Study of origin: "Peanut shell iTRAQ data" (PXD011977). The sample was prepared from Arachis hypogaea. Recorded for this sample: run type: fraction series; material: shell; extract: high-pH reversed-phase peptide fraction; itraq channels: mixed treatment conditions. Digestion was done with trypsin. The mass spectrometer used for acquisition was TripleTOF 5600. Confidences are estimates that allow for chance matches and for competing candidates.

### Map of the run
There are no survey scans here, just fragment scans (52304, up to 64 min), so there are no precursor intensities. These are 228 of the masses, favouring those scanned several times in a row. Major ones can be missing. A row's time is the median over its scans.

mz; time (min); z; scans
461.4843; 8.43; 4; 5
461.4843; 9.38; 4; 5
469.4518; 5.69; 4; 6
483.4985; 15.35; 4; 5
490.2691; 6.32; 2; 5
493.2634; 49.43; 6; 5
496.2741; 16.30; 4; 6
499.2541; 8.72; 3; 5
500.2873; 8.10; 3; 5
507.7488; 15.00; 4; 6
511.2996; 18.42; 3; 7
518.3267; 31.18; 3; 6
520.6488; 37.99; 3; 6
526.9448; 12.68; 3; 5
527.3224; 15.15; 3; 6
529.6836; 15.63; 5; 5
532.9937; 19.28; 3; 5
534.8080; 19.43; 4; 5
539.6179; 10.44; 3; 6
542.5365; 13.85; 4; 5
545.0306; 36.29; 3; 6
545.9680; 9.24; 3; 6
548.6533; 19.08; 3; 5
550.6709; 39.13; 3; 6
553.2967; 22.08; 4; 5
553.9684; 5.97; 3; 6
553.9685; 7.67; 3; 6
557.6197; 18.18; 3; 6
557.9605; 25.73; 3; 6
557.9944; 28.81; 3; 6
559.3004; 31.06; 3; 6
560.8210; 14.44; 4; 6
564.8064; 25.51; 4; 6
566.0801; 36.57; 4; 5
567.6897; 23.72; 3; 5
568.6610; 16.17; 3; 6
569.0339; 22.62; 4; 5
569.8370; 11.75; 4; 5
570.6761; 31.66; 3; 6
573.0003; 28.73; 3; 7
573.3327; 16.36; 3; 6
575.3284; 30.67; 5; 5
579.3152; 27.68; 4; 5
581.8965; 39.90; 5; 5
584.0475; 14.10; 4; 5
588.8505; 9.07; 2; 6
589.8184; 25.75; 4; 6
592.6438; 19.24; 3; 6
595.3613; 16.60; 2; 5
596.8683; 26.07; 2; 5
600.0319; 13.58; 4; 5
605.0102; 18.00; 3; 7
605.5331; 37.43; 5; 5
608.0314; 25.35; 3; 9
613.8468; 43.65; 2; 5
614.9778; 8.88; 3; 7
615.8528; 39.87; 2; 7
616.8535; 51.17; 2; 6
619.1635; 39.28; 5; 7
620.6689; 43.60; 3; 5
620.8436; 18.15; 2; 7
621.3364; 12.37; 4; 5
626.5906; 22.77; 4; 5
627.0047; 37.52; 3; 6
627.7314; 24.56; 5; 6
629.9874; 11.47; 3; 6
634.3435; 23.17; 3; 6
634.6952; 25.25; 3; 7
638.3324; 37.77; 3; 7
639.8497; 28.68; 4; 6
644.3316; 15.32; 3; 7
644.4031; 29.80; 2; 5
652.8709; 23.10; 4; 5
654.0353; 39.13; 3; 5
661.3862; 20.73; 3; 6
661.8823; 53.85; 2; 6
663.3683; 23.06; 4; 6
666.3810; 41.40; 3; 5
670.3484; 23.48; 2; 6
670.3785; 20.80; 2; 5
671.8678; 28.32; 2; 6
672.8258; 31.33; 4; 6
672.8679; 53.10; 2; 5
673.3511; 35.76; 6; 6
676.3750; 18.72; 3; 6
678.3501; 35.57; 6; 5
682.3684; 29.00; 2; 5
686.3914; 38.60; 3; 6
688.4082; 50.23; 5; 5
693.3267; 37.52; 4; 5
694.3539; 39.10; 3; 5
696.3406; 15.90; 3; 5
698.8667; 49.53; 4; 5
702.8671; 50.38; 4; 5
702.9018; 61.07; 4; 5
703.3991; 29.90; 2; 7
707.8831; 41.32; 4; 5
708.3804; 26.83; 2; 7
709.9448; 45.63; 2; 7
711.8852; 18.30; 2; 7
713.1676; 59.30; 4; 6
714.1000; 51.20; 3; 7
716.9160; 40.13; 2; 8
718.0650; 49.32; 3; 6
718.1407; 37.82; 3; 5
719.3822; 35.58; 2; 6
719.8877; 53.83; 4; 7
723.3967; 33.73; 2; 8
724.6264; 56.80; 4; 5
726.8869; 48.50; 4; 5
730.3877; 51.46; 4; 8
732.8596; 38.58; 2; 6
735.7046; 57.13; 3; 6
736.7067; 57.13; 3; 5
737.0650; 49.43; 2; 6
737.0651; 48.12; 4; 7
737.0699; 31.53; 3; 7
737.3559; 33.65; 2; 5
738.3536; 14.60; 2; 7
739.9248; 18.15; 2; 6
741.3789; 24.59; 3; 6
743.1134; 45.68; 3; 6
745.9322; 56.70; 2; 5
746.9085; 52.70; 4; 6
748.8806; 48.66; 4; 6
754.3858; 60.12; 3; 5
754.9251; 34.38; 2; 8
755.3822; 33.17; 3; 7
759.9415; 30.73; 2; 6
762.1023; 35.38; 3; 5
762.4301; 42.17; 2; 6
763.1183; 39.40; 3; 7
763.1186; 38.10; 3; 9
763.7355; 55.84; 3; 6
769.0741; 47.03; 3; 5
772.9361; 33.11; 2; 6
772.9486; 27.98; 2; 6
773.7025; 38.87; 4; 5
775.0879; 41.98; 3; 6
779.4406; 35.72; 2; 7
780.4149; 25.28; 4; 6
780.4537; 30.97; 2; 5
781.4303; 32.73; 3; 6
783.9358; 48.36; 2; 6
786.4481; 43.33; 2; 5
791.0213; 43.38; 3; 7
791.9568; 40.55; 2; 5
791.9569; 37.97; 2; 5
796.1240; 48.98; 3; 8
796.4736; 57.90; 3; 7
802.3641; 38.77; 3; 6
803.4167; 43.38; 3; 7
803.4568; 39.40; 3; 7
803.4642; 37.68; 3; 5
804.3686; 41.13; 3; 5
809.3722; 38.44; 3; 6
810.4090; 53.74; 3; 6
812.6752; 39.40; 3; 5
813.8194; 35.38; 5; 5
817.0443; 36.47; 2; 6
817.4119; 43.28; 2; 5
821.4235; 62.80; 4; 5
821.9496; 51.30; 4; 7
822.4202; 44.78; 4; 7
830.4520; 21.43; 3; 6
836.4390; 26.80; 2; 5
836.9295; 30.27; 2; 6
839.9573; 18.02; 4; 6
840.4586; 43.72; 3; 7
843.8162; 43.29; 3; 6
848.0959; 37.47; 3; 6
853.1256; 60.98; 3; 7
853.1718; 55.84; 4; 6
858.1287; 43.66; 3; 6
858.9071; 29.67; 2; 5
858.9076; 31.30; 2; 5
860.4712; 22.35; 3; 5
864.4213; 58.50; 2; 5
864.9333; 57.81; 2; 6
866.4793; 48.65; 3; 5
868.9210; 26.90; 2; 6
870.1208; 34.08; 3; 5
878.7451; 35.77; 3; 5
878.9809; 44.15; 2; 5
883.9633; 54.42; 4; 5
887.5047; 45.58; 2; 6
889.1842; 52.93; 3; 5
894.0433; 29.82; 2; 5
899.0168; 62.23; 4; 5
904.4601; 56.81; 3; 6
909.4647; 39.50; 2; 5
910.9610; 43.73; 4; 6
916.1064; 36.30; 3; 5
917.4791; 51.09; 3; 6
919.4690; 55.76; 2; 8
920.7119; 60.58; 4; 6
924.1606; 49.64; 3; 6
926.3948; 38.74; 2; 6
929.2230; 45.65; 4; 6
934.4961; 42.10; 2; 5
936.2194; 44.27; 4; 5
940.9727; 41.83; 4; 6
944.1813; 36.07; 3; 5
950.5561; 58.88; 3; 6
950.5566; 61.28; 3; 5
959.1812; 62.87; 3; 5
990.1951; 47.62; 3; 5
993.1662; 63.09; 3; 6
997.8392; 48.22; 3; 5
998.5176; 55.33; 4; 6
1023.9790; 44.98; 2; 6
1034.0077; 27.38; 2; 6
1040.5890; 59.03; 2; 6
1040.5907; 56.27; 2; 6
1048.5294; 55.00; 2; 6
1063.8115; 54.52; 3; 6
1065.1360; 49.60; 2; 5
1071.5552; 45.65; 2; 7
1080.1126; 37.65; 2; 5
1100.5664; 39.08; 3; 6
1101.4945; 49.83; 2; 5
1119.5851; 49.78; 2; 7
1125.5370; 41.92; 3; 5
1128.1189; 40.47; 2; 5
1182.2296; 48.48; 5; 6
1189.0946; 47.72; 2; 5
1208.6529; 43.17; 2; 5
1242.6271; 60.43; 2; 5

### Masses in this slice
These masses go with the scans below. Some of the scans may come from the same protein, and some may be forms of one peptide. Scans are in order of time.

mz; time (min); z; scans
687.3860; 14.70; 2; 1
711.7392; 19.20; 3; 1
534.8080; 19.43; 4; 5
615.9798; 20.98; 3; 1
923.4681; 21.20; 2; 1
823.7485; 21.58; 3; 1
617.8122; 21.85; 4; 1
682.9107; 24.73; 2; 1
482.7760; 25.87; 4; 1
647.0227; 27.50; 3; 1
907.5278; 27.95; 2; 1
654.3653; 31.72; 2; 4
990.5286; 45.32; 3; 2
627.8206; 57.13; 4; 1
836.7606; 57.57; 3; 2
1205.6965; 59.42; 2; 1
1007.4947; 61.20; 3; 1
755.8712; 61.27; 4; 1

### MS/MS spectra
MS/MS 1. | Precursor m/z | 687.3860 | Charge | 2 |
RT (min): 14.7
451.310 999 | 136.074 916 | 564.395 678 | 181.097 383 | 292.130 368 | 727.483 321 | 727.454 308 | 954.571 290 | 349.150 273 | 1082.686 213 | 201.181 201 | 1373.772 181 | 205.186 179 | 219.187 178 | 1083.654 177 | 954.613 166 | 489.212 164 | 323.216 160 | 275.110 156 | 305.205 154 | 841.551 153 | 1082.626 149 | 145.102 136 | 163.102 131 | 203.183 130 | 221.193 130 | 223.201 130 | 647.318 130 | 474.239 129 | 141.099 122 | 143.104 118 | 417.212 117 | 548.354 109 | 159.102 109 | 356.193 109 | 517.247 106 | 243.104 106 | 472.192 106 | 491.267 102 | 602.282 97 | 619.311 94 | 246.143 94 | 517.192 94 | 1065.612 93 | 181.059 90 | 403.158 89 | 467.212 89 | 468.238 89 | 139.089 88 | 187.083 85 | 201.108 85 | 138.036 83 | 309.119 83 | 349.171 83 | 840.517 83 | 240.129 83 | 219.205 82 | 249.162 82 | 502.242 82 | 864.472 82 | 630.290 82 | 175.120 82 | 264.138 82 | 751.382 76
Call: YQGANLYIK(+304.21) - 70%; YQGANLYLK(+304.21) - 30%
Mass alone cannot separate the I and L versions.
Protein: Polyadenylate-binding protein (Ahy_B10g103251, A0A444X3D0)
Assigned peaks, assuming the first:
| m/z | ion |
|---|---|
| 136.074 | imm Y |
| 264.138 | a2 |
| 292.130 | b2 |
| 349.150 | b3 |
| 356.193 | internal GANL |
| 403.158 | b4-NH3 |
| 451.310 | y1 |
| 517.192 | b5-NH3 |
| 564.395 | y2 |
| 619.311 | a6 |
| 630.290 | b6-NH3 |
| 647.318 | b6 |
| 727.454 | y3 |
| 954.571 | y5 |
| 1065.612 | y7-NH3 |
| 1082.626 | y7 |

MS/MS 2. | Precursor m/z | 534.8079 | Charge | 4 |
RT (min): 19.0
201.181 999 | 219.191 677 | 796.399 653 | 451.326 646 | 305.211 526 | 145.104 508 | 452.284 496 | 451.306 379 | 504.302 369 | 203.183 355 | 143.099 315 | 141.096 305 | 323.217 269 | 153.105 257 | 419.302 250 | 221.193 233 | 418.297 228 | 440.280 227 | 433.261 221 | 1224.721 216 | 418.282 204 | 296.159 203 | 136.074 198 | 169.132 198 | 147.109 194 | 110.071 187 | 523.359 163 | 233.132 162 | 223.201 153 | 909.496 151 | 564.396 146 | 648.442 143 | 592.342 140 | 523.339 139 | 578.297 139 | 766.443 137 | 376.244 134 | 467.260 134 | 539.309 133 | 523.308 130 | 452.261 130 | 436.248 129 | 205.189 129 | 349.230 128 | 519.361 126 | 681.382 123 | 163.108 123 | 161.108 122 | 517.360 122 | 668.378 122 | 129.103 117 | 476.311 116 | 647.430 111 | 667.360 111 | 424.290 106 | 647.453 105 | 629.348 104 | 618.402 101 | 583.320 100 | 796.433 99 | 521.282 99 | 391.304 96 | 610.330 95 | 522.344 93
Call: (+304.21)-FSQEIPPTPGQPVK(+304.21) selected as M+3 - 90%; (+304.21)-FSQEIPPTPGQ(+0.98)PVK(+304.21) selected as M+2 - 5%
A deamidated peptide is hard to tell from a heavier isotope of the unmodified one.
Protein: Puromycin-sensitive aminopeptidase (Ahy_A03g012627, A0A445DU18)
Assigned peaks, assuming the first:
| m/z | ion |
|---|---|
| 305.211 | whole tag |
| 424.290 | a1 |
| 451.326 | y1 |
| 452.284 | b1 |
| 539.309 | b2 |
| 647.430 | y3 |
| 667.360 | b3 |
| 796.399 | b4 |
| 909.496 | b5 |
| 1224.721 | y9 |

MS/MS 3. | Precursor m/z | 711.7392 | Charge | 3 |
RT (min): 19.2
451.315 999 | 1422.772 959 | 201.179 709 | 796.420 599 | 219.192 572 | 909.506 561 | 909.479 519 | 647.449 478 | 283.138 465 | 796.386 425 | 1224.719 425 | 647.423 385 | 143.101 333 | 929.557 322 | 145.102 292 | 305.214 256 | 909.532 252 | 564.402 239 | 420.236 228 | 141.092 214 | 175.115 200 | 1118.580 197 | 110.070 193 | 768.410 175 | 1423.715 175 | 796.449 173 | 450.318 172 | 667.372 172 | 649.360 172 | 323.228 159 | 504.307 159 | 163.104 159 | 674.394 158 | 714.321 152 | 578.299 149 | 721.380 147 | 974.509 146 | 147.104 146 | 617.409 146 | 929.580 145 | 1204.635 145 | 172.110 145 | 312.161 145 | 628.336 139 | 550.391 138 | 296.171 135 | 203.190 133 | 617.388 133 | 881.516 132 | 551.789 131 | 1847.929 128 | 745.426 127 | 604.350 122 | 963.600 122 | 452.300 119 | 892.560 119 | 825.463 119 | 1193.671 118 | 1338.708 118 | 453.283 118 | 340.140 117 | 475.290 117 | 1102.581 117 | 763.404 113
Call: (+304.21)-FSQEIPPTPGQPVK(+304.21) - 99%
Protein: Puromycin-sensitive aminopeptidase (Ahy_A03g012627, A0A445DU18)
Assigned peaks:
| m/z | ion |
|---|---|
| 305.214 | whole tag |
| 451.315 | y1 |
| 550.391 | y2 |
| 578.299 | internal PPTPGQ |
| 604.350 | y9-NH3(2+) |
| 647.449 | y3 |
| 649.360 | b3-H2O |
| 667.372 | b3 |
| 796.420 | b4 |
| 881.516 | a5 |
| 909.506 | b5 |
| 929.580 | y6 |
| 1204.635 | b8 |
| 1224.719 | y9 |

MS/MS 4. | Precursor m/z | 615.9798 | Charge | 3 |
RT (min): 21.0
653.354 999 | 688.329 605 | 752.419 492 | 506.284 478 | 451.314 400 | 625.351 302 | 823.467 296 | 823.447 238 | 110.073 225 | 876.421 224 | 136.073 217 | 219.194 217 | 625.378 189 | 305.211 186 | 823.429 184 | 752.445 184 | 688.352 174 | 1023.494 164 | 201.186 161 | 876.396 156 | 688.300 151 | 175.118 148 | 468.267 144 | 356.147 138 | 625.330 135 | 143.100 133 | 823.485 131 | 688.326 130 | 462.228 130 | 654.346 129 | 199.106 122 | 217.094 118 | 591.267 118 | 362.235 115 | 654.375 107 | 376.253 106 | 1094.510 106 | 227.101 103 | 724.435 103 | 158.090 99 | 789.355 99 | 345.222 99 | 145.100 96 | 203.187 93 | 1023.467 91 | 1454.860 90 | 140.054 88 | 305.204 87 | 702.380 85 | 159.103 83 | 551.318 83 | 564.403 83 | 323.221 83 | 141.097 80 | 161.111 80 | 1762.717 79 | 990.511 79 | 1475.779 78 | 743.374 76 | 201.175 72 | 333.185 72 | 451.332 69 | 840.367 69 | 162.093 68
Call: (+304.21)-GSGFVAFSTPEEASR - 99%
Protein: Polyadenylate-binding protein (Ahy_B10g103251, A0A444X3D0)
Assigned peaks:
| m/z | ion |
|---|---|
| 158.090 | y1-NH3 |
| 175.118 | y1 |
| 305.211 | whole tag |
| 333.185 | y3 |
| 362.235 | b1 |
| 462.228 | y4 |
| 506.284 | b3 |
| 591.267 | y5 |
| 653.354 | b4 |
| 688.326 | y6 |
| 752.419 | b5 |
| 789.355 | y7 |
| 823.467 | b6 |
| 876.396 | y8 |
| 1023.467 | y9 |
| 1094.510 | y10 |

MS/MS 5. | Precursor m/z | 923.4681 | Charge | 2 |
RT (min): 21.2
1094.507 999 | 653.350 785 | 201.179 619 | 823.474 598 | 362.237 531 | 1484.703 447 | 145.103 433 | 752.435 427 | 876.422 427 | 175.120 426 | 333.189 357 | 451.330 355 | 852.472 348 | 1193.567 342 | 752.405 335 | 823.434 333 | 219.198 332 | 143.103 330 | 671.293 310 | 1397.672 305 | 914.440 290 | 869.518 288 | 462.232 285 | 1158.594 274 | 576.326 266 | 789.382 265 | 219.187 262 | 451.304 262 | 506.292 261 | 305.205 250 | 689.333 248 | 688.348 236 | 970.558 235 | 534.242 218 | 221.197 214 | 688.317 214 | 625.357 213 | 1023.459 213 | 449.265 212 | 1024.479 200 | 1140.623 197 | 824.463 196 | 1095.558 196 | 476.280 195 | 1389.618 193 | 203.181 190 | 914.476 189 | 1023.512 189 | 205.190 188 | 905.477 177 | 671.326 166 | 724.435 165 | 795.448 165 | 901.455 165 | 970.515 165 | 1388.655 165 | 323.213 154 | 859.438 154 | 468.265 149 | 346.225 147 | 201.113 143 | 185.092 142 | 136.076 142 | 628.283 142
The same neutral mass as scan 4, at another charge and at about the same time. Recurring here: scan 4's b5, b6, y1, y3, y4, y6, y9 and y10.
Call: (+304.21)-GSGFVAFSTPEEASR - 99%
Protein: Polyadenylate-binding protein (Ahy_B10g103251, A0A444X3D0)
Assigned peaks:
| m/z | ion |
|---|---|
| 175.120 | y1 |
| 333.189 | y3 |
| 362.237 | b1 |
| 449.265 | b2 |
| 462.232 | y4 |
| 506.292 | b3 |
| 653.350 | b4 |
| 671.293 | y6-NH3 |
| 688.317 | y6 |
| 724.435 | a5 |
| 752.435 | b5 |
| 789.382 | y7 |
| 823.474 | b6 |
| 876.422 | y8 |
| 914.476 | precursor-H2O(2+) |
| 970.515 | b7 |
| 1023.459 | y9 |
| 1094.507 | y10 |
| 1158.594 | b9 |
| 1193.567 | y11 |
| 1397.672 | y13 |
| 1484.703 | y14 |

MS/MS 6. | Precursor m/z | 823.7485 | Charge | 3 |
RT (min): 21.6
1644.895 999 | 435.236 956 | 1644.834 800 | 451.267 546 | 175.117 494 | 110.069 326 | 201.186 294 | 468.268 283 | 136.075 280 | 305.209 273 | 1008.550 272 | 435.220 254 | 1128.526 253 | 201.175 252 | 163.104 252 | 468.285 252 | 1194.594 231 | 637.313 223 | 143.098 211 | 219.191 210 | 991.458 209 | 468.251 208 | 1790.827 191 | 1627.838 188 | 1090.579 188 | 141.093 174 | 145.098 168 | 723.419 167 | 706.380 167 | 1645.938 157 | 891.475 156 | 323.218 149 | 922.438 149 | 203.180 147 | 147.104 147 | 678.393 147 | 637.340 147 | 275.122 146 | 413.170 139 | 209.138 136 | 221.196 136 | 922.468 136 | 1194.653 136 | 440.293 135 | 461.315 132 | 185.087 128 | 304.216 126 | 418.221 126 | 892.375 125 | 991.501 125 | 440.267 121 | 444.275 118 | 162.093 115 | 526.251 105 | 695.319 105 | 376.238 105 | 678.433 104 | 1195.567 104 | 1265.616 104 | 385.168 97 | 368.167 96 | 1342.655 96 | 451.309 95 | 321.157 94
Call: (+304.21)-YPIPEGEIHHVMNPDPYR selected as M+1 - 75%
Protein: alanine--glyoxylate transaminase (Ahy_A03g011931, A0A445DS99), if the peptide is right
Assigned peaks:
| m/z | ion |
|---|---|
| 110.069 | imm H |
| 136.075 | imm Y |
| 175.117 | y1 |
| 321.157 | y2-NH3 |
| 413.170 | internal PEGE |
| 435.236 | y3 |
| 468.268 | b1 |
| 526.251 | internal PEGEI |
| 991.458 | y8 |
| 1090.579 | b7 |
| 1128.526 | y9 |
| 1790.827 | y15 |

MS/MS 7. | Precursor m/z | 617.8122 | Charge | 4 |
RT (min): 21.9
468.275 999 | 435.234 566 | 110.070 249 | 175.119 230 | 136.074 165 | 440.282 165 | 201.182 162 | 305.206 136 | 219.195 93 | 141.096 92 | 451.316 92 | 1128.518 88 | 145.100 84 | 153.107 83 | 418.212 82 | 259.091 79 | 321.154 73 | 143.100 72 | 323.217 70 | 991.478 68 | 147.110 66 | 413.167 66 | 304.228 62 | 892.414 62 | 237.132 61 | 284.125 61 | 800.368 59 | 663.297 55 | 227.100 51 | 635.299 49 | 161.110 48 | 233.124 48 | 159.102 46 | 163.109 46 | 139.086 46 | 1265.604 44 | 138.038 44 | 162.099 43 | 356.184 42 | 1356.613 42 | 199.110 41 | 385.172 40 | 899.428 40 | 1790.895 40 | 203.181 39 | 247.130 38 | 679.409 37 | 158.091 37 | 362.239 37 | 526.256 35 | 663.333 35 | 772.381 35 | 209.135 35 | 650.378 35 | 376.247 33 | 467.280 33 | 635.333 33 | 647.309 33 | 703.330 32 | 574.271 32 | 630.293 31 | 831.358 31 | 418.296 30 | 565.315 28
Call: (+304.21)-YPIPEGEIHHVMNPDPYR - 99%
Protein: alanine--glyoxylate transaminase (Ahy_A03g011931, A0A445DS99)
Assigned peaks:
| m/z | ion |
|---|---|
| 110.070 | imm H |
| 136.074 | imm Y |
| 158.091 | y1-NH3 |
| 175.119 | y1 |
| 227.100 | internal PE |
| 237.132 | internal HV |
| 284.125 | internal PEG |
| 321.154 | y2-NH3 |
| 413.167 | internal PEGE |
| 418.212 | y3-NH3 |
| 435.234 | y3 |
| 440.282 | a1 |
| 468.275 | b1 |
| 630.293 | y5-NH3 |
| 635.299 | y16(3+) |
| 647.309 | y5 |
| 892.414 | y7 |
| 991.478 | y8 |
| 1128.518 | y9 |
| 1265.604 | y10 |

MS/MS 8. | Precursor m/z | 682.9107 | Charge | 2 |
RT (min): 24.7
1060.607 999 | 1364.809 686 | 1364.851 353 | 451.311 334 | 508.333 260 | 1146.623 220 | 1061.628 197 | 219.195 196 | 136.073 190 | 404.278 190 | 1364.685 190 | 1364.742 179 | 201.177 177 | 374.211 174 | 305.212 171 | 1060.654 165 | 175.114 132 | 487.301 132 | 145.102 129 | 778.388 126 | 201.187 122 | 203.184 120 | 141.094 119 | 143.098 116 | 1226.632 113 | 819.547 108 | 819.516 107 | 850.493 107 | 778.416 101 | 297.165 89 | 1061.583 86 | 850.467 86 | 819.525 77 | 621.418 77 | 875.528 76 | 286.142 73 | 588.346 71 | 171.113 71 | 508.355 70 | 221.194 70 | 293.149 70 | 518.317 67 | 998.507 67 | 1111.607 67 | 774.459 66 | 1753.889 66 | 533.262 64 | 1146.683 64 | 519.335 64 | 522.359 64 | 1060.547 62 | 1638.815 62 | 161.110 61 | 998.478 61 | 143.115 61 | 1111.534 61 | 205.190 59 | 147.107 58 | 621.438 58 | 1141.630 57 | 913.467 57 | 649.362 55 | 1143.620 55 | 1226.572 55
Call: (+304.21)-PLYVTLAQR - 75%
Protein: Polyadenylate-binding protein (Ahy_B10g103251, A0A444X3D0), if the peptide is right
Assigned peaks:
| m/z | ion |
|---|---|
| 136.073 | imm Y |
| 305.212 | whole tag |
| 374.211 | y3 |
| 487.301 | y4 |
| 588.346 | y5 |
| 850.467 | y7 |

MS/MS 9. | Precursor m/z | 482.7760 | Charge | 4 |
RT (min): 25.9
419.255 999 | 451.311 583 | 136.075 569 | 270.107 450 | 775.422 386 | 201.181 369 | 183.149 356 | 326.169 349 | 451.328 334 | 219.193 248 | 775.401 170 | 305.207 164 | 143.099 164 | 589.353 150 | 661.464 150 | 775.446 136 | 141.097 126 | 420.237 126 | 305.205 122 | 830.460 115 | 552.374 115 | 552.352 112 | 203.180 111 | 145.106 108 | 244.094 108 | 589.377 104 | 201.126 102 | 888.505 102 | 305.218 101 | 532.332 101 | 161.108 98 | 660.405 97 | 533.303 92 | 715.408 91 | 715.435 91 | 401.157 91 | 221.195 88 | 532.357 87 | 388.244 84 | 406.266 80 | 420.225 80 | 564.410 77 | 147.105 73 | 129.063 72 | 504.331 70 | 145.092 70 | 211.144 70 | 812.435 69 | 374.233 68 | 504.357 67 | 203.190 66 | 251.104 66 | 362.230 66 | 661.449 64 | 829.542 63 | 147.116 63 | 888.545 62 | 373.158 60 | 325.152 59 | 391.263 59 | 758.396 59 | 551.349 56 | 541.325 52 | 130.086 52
Call: (+304.21)-NLGADLPIDYTK(+304.21) - 99%
Protein: Enoyl reductase (ER) domain-containing protein (Ahy_B06g085054, A0A444YTE4)
Assigned peaks:
| m/z | ion |
|---|---|
| 136.075 | imm Y |
| 244.094 | internal GAD |
| 326.169 | internal DLP |
| 391.263 | a1 |
| 419.255 | b1 |
| 451.311 | y1 |
| 532.332 | b2 |
| 552.374 | y2 |
| 589.353 | b3 |
| 660.405 | b4 |
| 715.435 | y3 |
| 758.396 | b5-NH3 |
| 775.422 | b5 |
| 812.435 | y4-H2O |
| 830.460 | y4 |
| 888.505 | b6 |

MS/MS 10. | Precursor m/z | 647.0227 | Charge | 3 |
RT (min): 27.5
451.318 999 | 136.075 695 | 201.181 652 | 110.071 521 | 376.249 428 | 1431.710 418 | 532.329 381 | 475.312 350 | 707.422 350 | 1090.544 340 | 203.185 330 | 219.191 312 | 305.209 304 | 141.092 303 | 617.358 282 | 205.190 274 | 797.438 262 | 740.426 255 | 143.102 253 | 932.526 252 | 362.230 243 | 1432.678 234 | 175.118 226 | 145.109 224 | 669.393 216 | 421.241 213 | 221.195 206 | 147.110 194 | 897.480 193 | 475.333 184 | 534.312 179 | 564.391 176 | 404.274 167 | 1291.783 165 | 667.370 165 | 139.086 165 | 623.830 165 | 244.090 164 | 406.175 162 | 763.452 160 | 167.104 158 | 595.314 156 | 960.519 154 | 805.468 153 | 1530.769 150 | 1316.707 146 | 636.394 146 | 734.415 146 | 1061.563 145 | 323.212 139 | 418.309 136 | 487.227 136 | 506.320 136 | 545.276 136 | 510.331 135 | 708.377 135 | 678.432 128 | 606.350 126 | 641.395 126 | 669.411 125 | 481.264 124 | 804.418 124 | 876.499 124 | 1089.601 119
Call: not identified

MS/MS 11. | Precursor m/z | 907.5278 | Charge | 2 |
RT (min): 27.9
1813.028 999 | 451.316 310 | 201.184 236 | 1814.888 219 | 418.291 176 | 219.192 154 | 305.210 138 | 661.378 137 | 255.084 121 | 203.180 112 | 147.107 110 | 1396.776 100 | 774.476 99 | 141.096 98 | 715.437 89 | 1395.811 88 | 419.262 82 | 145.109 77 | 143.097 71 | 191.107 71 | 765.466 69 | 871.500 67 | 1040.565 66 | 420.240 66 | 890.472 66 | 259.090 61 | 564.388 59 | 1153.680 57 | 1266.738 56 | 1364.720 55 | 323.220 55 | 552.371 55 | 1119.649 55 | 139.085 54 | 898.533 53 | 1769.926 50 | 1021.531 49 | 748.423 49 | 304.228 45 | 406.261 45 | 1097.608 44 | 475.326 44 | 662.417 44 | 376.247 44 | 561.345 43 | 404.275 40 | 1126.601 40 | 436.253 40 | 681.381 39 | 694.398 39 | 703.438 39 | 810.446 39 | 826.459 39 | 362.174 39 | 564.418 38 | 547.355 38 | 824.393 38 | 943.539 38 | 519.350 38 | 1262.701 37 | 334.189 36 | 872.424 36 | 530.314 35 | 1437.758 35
Relative to scan 9, this peptide measures about 114.03 Da lighter. Recurring here: that scan's y1, y2 and y3. Moved by the same mass: that scan's b2 to 418.291 (b1 here), b3 to 475.326 (b2 here), b5 to 661.378 (b4 here), b6 to 774.476 (b5 here).
Call: (+304.21)-LGADLPIDYTK(+304.21) - 99%
Protein: Enoyl reductase (ER) domain-containing protein (Ahy_B06g085054, A0A444YTE4)
Assigned peaks:
| m/z | ion |
|---|---|
| 418.291 | b1 |
| 451.316 | y1 |
| 475.326 | b2 |
| 552.371 | y2 |
| 661.378 | b4 |
| 715.437 | y3 |
| 774.476 | b5 |
| 898.533 | precursor-H2O(2+) |
| 943.539 | y5 |
| 1153.680 | y7 |
| 1262.701 | b9 |
| 1396.776 | y10 |

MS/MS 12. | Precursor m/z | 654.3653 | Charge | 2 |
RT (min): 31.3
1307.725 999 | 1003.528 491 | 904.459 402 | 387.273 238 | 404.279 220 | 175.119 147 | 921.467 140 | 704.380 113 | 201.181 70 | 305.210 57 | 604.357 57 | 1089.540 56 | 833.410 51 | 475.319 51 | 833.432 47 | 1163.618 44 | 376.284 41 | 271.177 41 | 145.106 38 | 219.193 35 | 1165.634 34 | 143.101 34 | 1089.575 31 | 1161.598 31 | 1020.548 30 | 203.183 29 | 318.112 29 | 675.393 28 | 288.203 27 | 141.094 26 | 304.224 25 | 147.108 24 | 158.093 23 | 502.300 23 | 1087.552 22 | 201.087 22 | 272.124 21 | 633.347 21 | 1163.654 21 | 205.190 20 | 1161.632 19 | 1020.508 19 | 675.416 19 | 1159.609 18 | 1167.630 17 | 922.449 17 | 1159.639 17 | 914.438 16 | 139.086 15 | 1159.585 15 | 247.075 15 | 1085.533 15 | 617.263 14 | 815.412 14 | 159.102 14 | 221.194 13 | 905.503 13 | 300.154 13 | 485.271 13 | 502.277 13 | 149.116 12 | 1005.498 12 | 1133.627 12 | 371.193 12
Call: (+304.21)-VAEAMDVLR - 99%
Protein: Polyadenylate-binding protein (Ahy_B10g103251, A0A444X3D0)
Assigned peaks:
| m/z | ion |
|---|---|
| 158.093 | y1-NH3 |
| 175.119 | y1 |
| 201.087 | internal AE |
| 247.075 | internal MD |
| 271.177 | y2-NH3 |
| 272.124 | internal AEA |
| 288.203 | y2 |
| 318.112 | internal AMD |
| 376.284 | a1 |
| 387.273 | y3 |
| 404.279 | b1 |
| 475.319 | b2 |
| 485.271 | y4-NH3 |
| 502.300 | y4 |
| 604.357 | b3 |
| 633.347 | y5 |
| 675.393 | b4 |
| 704.380 | y6 |
| 815.412 | y7-H2O |
| 833.410 | y7 |
| 904.459 | y8 |
| 921.467 | b6 |
| 1020.548 | b7 |
| 1133.627 | b8 |
| 1307.725 | precursor |

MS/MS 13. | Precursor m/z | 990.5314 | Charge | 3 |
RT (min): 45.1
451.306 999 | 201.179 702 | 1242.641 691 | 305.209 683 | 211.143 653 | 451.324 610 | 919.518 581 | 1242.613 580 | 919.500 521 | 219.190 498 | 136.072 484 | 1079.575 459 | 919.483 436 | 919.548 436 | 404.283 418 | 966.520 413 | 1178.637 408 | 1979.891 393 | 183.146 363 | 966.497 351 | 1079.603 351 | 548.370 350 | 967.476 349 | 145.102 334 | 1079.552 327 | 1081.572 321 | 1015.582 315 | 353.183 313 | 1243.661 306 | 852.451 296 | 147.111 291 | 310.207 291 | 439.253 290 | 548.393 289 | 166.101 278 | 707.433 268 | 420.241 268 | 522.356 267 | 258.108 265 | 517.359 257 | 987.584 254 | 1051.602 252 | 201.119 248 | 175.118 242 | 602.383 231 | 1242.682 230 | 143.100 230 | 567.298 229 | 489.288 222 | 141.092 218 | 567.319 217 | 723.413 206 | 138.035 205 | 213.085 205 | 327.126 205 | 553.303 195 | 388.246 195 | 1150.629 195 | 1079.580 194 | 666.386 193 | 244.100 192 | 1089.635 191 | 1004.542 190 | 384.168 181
Call: (+304.21)-TM(+15.99)LGENLYPLVEQLEPDNAAK(+304.21) - 99%
Protein: Polyadenylate-binding protein (Ahy_B10g103251, A0A444X3D0)
Assigned peaks:
| m/z | ion |
|---|---|
| 451.324 | y1 |
| 522.356 | y2 |
| 553.303 | b2 |
| 602.383 | b3-CH4SO |
| 666.386 | b3 |
| 707.433 | y4 |
| 723.413 | b4 |
| 852.451 | b5 |
| 919.518 | y6 |
| 966.497 | b6 |
| 1015.582 | b7-CH4SO |
| 1079.575 | b7 |
| 1242.641 | b8 |

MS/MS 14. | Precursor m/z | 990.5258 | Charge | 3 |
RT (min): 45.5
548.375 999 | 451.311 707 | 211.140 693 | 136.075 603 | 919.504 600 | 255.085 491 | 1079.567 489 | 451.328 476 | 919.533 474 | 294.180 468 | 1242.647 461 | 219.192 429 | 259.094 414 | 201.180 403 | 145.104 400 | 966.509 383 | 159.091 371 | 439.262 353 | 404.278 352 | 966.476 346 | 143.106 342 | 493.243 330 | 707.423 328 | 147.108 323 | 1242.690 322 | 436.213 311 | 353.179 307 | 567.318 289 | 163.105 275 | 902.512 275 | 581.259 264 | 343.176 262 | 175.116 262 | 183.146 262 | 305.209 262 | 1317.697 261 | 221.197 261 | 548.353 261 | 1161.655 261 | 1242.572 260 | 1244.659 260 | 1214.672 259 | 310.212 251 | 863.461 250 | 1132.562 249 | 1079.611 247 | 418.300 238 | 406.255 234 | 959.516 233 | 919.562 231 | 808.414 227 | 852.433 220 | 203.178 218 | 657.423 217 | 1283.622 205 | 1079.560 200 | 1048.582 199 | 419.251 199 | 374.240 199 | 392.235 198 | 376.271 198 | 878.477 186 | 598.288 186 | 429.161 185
The same precursor as scan 13 and at about the same time. Shared peaks include scan 13's b5, b6, b7, b8, y4 and y6.
Call: (+304.21)-TM(+15.99)LGENLYPLVEQLEPDNAAK(+304.21) - 90%
Protein: Polyadenylate-binding protein (Ahy_B10g103251, A0A444X3D0)
Assigned peaks:
| m/z | ion |
|---|---|
| 136.075 | imm Y |
| 305.209 | whole tag |
| 406.255 | b1 |
| 451.311 | y1 |
| 707.423 | y4 |
| 852.433 | b5 |
| 919.504 | y6 |
| 966.476 | b6 |
| 1079.567 | b7 |
| 1161.655 | y8 |
| 1242.647 | b8 |

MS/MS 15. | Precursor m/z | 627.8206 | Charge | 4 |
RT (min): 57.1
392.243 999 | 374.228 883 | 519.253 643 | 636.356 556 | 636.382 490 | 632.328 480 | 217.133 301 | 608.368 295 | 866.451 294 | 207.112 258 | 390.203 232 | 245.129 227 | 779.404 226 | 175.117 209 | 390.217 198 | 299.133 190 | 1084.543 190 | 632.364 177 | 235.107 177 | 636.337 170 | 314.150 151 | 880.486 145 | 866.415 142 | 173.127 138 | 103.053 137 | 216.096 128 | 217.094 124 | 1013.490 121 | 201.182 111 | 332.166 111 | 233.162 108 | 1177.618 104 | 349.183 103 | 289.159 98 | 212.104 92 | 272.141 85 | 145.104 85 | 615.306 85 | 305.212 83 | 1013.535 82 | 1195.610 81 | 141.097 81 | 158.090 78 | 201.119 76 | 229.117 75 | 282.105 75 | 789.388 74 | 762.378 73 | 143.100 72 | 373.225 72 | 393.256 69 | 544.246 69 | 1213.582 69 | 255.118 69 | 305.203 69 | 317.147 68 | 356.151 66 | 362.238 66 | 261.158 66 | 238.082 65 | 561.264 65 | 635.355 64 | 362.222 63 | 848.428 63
Call: (+304.21)-SPFPFSQTVEAFSFLETNR - 99%
Protein: Enoyl reductase (ER) domain-containing protein (Ahy_B06g085054, A0A444YTE4)
Assigned peaks:
| m/z | ion |
|---|---|
| 158.090 | y1-NH3 |
| 175.117 | y1 |
| 207.112 | internal FS-CO |
| 216.096 | internal SQ |
| 217.133 | internal PF-CO |
| 229.117 | internal VE |
| 233.162 | internal FL-CO |
| 235.107 | internal FS |
| 245.129 | internal PF |
| 261.158 | internal FL |
| 289.159 | y2 |
| 299.133 | internal SQT-H2O |
| 305.212 | whole tag |
| 317.147 | internal SQT |
| 390.203 | y3 |
| 392.243 | b1 |
| 519.253 | y4 |
| 561.264 | internal PFSQT |
| 608.368 | a3 |
| 615.306 | y5-NH3 |
| 632.328 | y5 |
| 636.356 | b3 |
| 762.378 | y6-NH3 |
| 779.404 | y6 |
| 848.428 | y7-H2O |
| 866.451 | y7 |
| 880.486 | b5 |
| 1013.490 | y8 |
| 1084.543 | y9 |
| 1213.582 | y10 |

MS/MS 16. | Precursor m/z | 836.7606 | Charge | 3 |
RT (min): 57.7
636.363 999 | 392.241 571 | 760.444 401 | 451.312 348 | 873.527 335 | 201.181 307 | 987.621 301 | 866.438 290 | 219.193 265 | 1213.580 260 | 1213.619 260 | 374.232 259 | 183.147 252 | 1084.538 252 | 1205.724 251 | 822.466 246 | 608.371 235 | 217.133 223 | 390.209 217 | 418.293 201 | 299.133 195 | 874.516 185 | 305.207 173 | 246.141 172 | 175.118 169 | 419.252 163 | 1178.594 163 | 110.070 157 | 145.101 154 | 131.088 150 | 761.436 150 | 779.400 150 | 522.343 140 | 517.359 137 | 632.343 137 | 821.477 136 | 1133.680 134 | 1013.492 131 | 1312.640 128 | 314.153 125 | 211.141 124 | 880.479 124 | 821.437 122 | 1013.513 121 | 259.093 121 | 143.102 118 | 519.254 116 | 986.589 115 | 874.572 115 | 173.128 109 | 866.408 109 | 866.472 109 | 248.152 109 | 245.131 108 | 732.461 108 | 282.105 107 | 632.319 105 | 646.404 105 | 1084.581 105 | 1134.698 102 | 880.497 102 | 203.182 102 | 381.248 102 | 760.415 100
Same neutral mass as scan 15, in a different charge state. Shared peaks include that scan's y3, y4, y5, y6, y7, y8, y9 and y10.
Call: (+304.21)-SPFPFSQTVEAFSFLETNR - 99%
Protein: Enoyl reductase (ER) domain-containing protein (Ahy_B06g085054, A0A444YTE4)
Assigned peaks:
| m/z | ion |
|---|---|
| 175.118 | y1 |
| 390.209 | y3 |
| 392.241 | b1 |
| 519.254 | y4 |
| 608.371 | a3 |
| 632.343 | y5 |
| 636.363 | b3 |
| 779.400 | y6 |
| 866.438 | y7 |
| 880.479 | b5 |
| 1013.513 | y8 |
| 1084.538 | y9 |
| 1178.594 | b8-H2O |
| 1213.580 | y10 |
| 1312.640 | y11 |
Further peaks fit a co-eluting peptide: (+304.21)-LVENILFAPILGVPSDAK(+304.21) (3+), giving b3 646.404, b4 760.444, b5 873.527, b7 1133.680

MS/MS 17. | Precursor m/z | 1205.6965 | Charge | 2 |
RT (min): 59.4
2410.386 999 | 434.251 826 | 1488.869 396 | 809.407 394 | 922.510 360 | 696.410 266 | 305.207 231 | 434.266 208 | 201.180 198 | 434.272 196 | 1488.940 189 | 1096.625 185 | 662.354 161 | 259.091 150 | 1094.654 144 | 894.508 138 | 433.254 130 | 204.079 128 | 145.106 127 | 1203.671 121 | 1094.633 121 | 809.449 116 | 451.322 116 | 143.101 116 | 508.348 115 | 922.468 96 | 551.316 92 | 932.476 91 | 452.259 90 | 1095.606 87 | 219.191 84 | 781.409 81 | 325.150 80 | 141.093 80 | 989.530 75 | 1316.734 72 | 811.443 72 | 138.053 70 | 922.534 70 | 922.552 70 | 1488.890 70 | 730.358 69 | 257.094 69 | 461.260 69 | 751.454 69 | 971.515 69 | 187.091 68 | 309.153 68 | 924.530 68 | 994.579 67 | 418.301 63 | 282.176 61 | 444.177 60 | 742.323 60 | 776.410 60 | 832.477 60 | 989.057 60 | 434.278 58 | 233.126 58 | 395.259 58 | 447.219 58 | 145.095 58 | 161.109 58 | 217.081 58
Call: (+304.21)-EPMFIPIALGLLDSTGK(+304.21) - 99%
Protein: Puromycin-sensitive aminopeptidase (Ahy_A03g012627, A0A445DU18)
Assigned peaks:
| m/z | ion |
|---|---|
| 434.251 | b1 |
| 451.322 | y1 |
| 508.348 | y2 |
| 662.354 | b3 |
| 696.410 | y4 |
| 809.407 | b4 |
| 811.443 | y5 |
| 894.508 | a5 |
| 922.510 | b5 |
| 924.530 | y6 |
| 989.057 | y16(2+) |
| 1094.633 | y8 |
| 1203.671 | b8 |
| 1316.734 | b9 |
| 1488.890 | y12 |
| 2410.386 | precursor |

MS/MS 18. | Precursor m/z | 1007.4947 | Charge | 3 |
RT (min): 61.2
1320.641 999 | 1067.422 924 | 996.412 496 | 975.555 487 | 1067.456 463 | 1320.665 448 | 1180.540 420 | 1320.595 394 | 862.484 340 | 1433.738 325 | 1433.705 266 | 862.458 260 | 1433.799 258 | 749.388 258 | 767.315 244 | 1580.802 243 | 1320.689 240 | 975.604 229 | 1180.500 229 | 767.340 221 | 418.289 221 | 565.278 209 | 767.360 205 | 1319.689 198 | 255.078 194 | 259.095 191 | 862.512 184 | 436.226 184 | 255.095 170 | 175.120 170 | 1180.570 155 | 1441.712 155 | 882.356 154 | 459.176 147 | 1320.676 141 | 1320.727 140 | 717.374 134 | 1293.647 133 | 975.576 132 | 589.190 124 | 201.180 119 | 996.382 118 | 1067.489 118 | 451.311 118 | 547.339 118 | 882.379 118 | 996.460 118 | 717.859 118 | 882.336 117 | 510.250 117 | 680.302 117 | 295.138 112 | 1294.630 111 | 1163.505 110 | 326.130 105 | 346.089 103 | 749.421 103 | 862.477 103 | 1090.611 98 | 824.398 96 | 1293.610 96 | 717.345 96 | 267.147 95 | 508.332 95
Call: (+304.21)-LESDLIDDDLFFLLANDSDEFNR - 99%
Protein: Puromycin-sensitive aminopeptidase (Ahy_A03g012627, A0A445DU18)
Assigned peaks:
| m/z | ion |
|---|---|
| 175.120 | y1 |
| 346.089 | internal DDD |
| 418.289 | b1 |
| 436.226 | y3 |
| 459.176 | internal IDDD |
| 547.339 | b2 |
| 565.278 | y4 |
| 680.302 | y5 |
| 749.388 | b4 |
| 767.340 | y6 |
| 862.484 | b5 |
| 882.356 | y7 |
| 975.576 | b6 |
| 996.412 | y8 |
| 1067.422 | y9 |
| 1090.611 | b7 |
| 1163.505 | y10-NH3 |
| 1180.540 | y10 |
| 1293.610 | y11 |
| 1320.641 | b9 |
| 1433.738 | b10 |
| 1580.802 | b11 |

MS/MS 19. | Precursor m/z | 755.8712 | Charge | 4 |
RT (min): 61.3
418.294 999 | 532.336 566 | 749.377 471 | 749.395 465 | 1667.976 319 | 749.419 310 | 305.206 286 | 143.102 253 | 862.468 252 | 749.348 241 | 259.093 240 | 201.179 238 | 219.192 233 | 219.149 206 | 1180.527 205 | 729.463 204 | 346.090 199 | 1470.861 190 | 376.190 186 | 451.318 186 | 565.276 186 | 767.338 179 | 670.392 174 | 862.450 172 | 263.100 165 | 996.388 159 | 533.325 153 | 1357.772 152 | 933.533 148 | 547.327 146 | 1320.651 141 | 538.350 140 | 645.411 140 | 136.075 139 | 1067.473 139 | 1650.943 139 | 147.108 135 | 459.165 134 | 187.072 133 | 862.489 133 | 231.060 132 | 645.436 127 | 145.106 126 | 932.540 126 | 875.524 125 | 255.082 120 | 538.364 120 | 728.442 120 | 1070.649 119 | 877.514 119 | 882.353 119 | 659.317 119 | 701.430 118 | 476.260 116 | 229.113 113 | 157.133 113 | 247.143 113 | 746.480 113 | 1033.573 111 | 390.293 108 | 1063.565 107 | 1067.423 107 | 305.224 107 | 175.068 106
The same neutral mass as scan 18, at another charge and at about the same time. Recurring here: that scan's b4, b5, b9, y4, y6, y7, y9 and y10.
Call: (+304.21)-LESDLIDDDLFFLLANDSDEFNR - 90%
Protein: Puromycin-sensitive aminopeptidase (Ahy_A03g012627, A0A445DU18)
Assigned peaks:
| m/z | ion |
|---|---|
| 346.090 | internal DDD |
| 418.294 | b1 |
| 565.276 | y4 |
| 749.395 | b4 |
| 767.338 | y6 |
| 862.489 | b5 |
| 882.353 | y7 |
| 996.388 | y8 |
| 1067.423 | y9 |
| 1180.527 | y10 |
| 1320.651 | b9 |

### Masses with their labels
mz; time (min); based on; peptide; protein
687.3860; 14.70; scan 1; YQGANLYIK(+304.21) (I or L uncertain); Polyadenylate-binding protein (A0A444X3D0)
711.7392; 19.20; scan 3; (+304.21)-FSQEIPPTPGQPVK(+304.21); Puromycin-sensitive aminopeptidase (A0A445DU18)
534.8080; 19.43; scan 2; (+304.21)-FSQEIPPTPGQPVK(+304.21) selected as M+3; Puromycin-sensitive aminopeptidase (A0A445DU18)
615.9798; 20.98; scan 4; (+304.21)-GSGFVAFSTPEEASR; Polyadenylate-binding protein (A0A444X3D0)
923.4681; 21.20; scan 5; (+304.21)-GSGFVAFSTPEEASR; Polyadenylate-binding protein (A0A444X3D0)
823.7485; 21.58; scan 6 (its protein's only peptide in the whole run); (+304.21)-YPIPEGEIHHVMNPDPYR selected as M+1 (uncertain); alanine--glyoxylate transaminase (A0A445DS99), if the peptide is right (rests on one peptide)
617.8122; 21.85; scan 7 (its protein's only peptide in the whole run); (+304.21)-YPIPEGEIHHVMNPDPYR; alanine--glyoxylate transaminase (A0A445DS99) (rests on one peptide)
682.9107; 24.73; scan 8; (+304.21)-PLYVTLAQR (uncertain); Polyadenylate-binding protein (A0A444X3D0), if the peptide is right
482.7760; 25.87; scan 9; (+304.21)-NLGADLPIDYTK(+304.21); Enoyl reductase (ER) domain-containing protein (A0A444YTE4)
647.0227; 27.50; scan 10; unassigned; -
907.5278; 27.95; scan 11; (+304.21)-LGADLPIDYTK(+304.21); Enoyl reductase (ER) domain-containing protein (A0A444YTE4)
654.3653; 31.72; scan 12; (+304.21)-VAEAMDVLR; Polyadenylate-binding protein (A0A444X3D0)
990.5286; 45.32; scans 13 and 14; (+304.21)-TM(+15.99)LGENLYPLVEQLEPDNAAK(+304.21); Polyadenylate-binding protein (A0A444X3D0)
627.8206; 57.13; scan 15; (+304.21)-SPFPFSQTVEAFSFLETNR; Enoyl reductase (ER) domain-containing protein (A0A444YTE4)
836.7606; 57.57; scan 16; (+304.21)-SPFPFSQTVEAFSFLETNR; Enoyl reductase (ER) domain-containing protein (A0A444YTE4)
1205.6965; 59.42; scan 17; (+304.21)-EPMFIPIALGLLDSTGK(+304.21); Puromycin-sensitive aminopeptidase (A0A445DU18)
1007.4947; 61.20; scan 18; (+304.21)-LESDLIDDDLFFLLANDSDEFNR; Puromycin-sensitive aminopeptidase (A0A445DU18)
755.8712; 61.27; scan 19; (+304.21)-LESDLIDDDLFFLLANDSDEFNR; Puromycin-sensitive aminopeptidase (A0A445DU18)

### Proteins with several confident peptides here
- Scans 1, 4, 5, 12, 13 and 14: 4 peptides of Polyadenylate-binding protein (Ahy_B10g103251, A0A444X3D0). These scans cover residues 310-318, 354-368, 571-591 and 618-626 of its 652 residues. Scan 8 may belong here too.
- Scans 2, 3, 17, 18 and 19: 3 peptides of Puromycin-sensitive aminopeptidase (Ahy_A03g012627, A0A445DU18). These scans cover residues 603-633 and 693-715 of its 1022 residues.
- Scans 9, 11, 15 and 16: 3 peptides of Enoyl reductase (ER) domain-containing protein (Ahy_B06g085054, A0A444YTE4). These scans cover residues 202-213 and 289-307 of its 318 residues.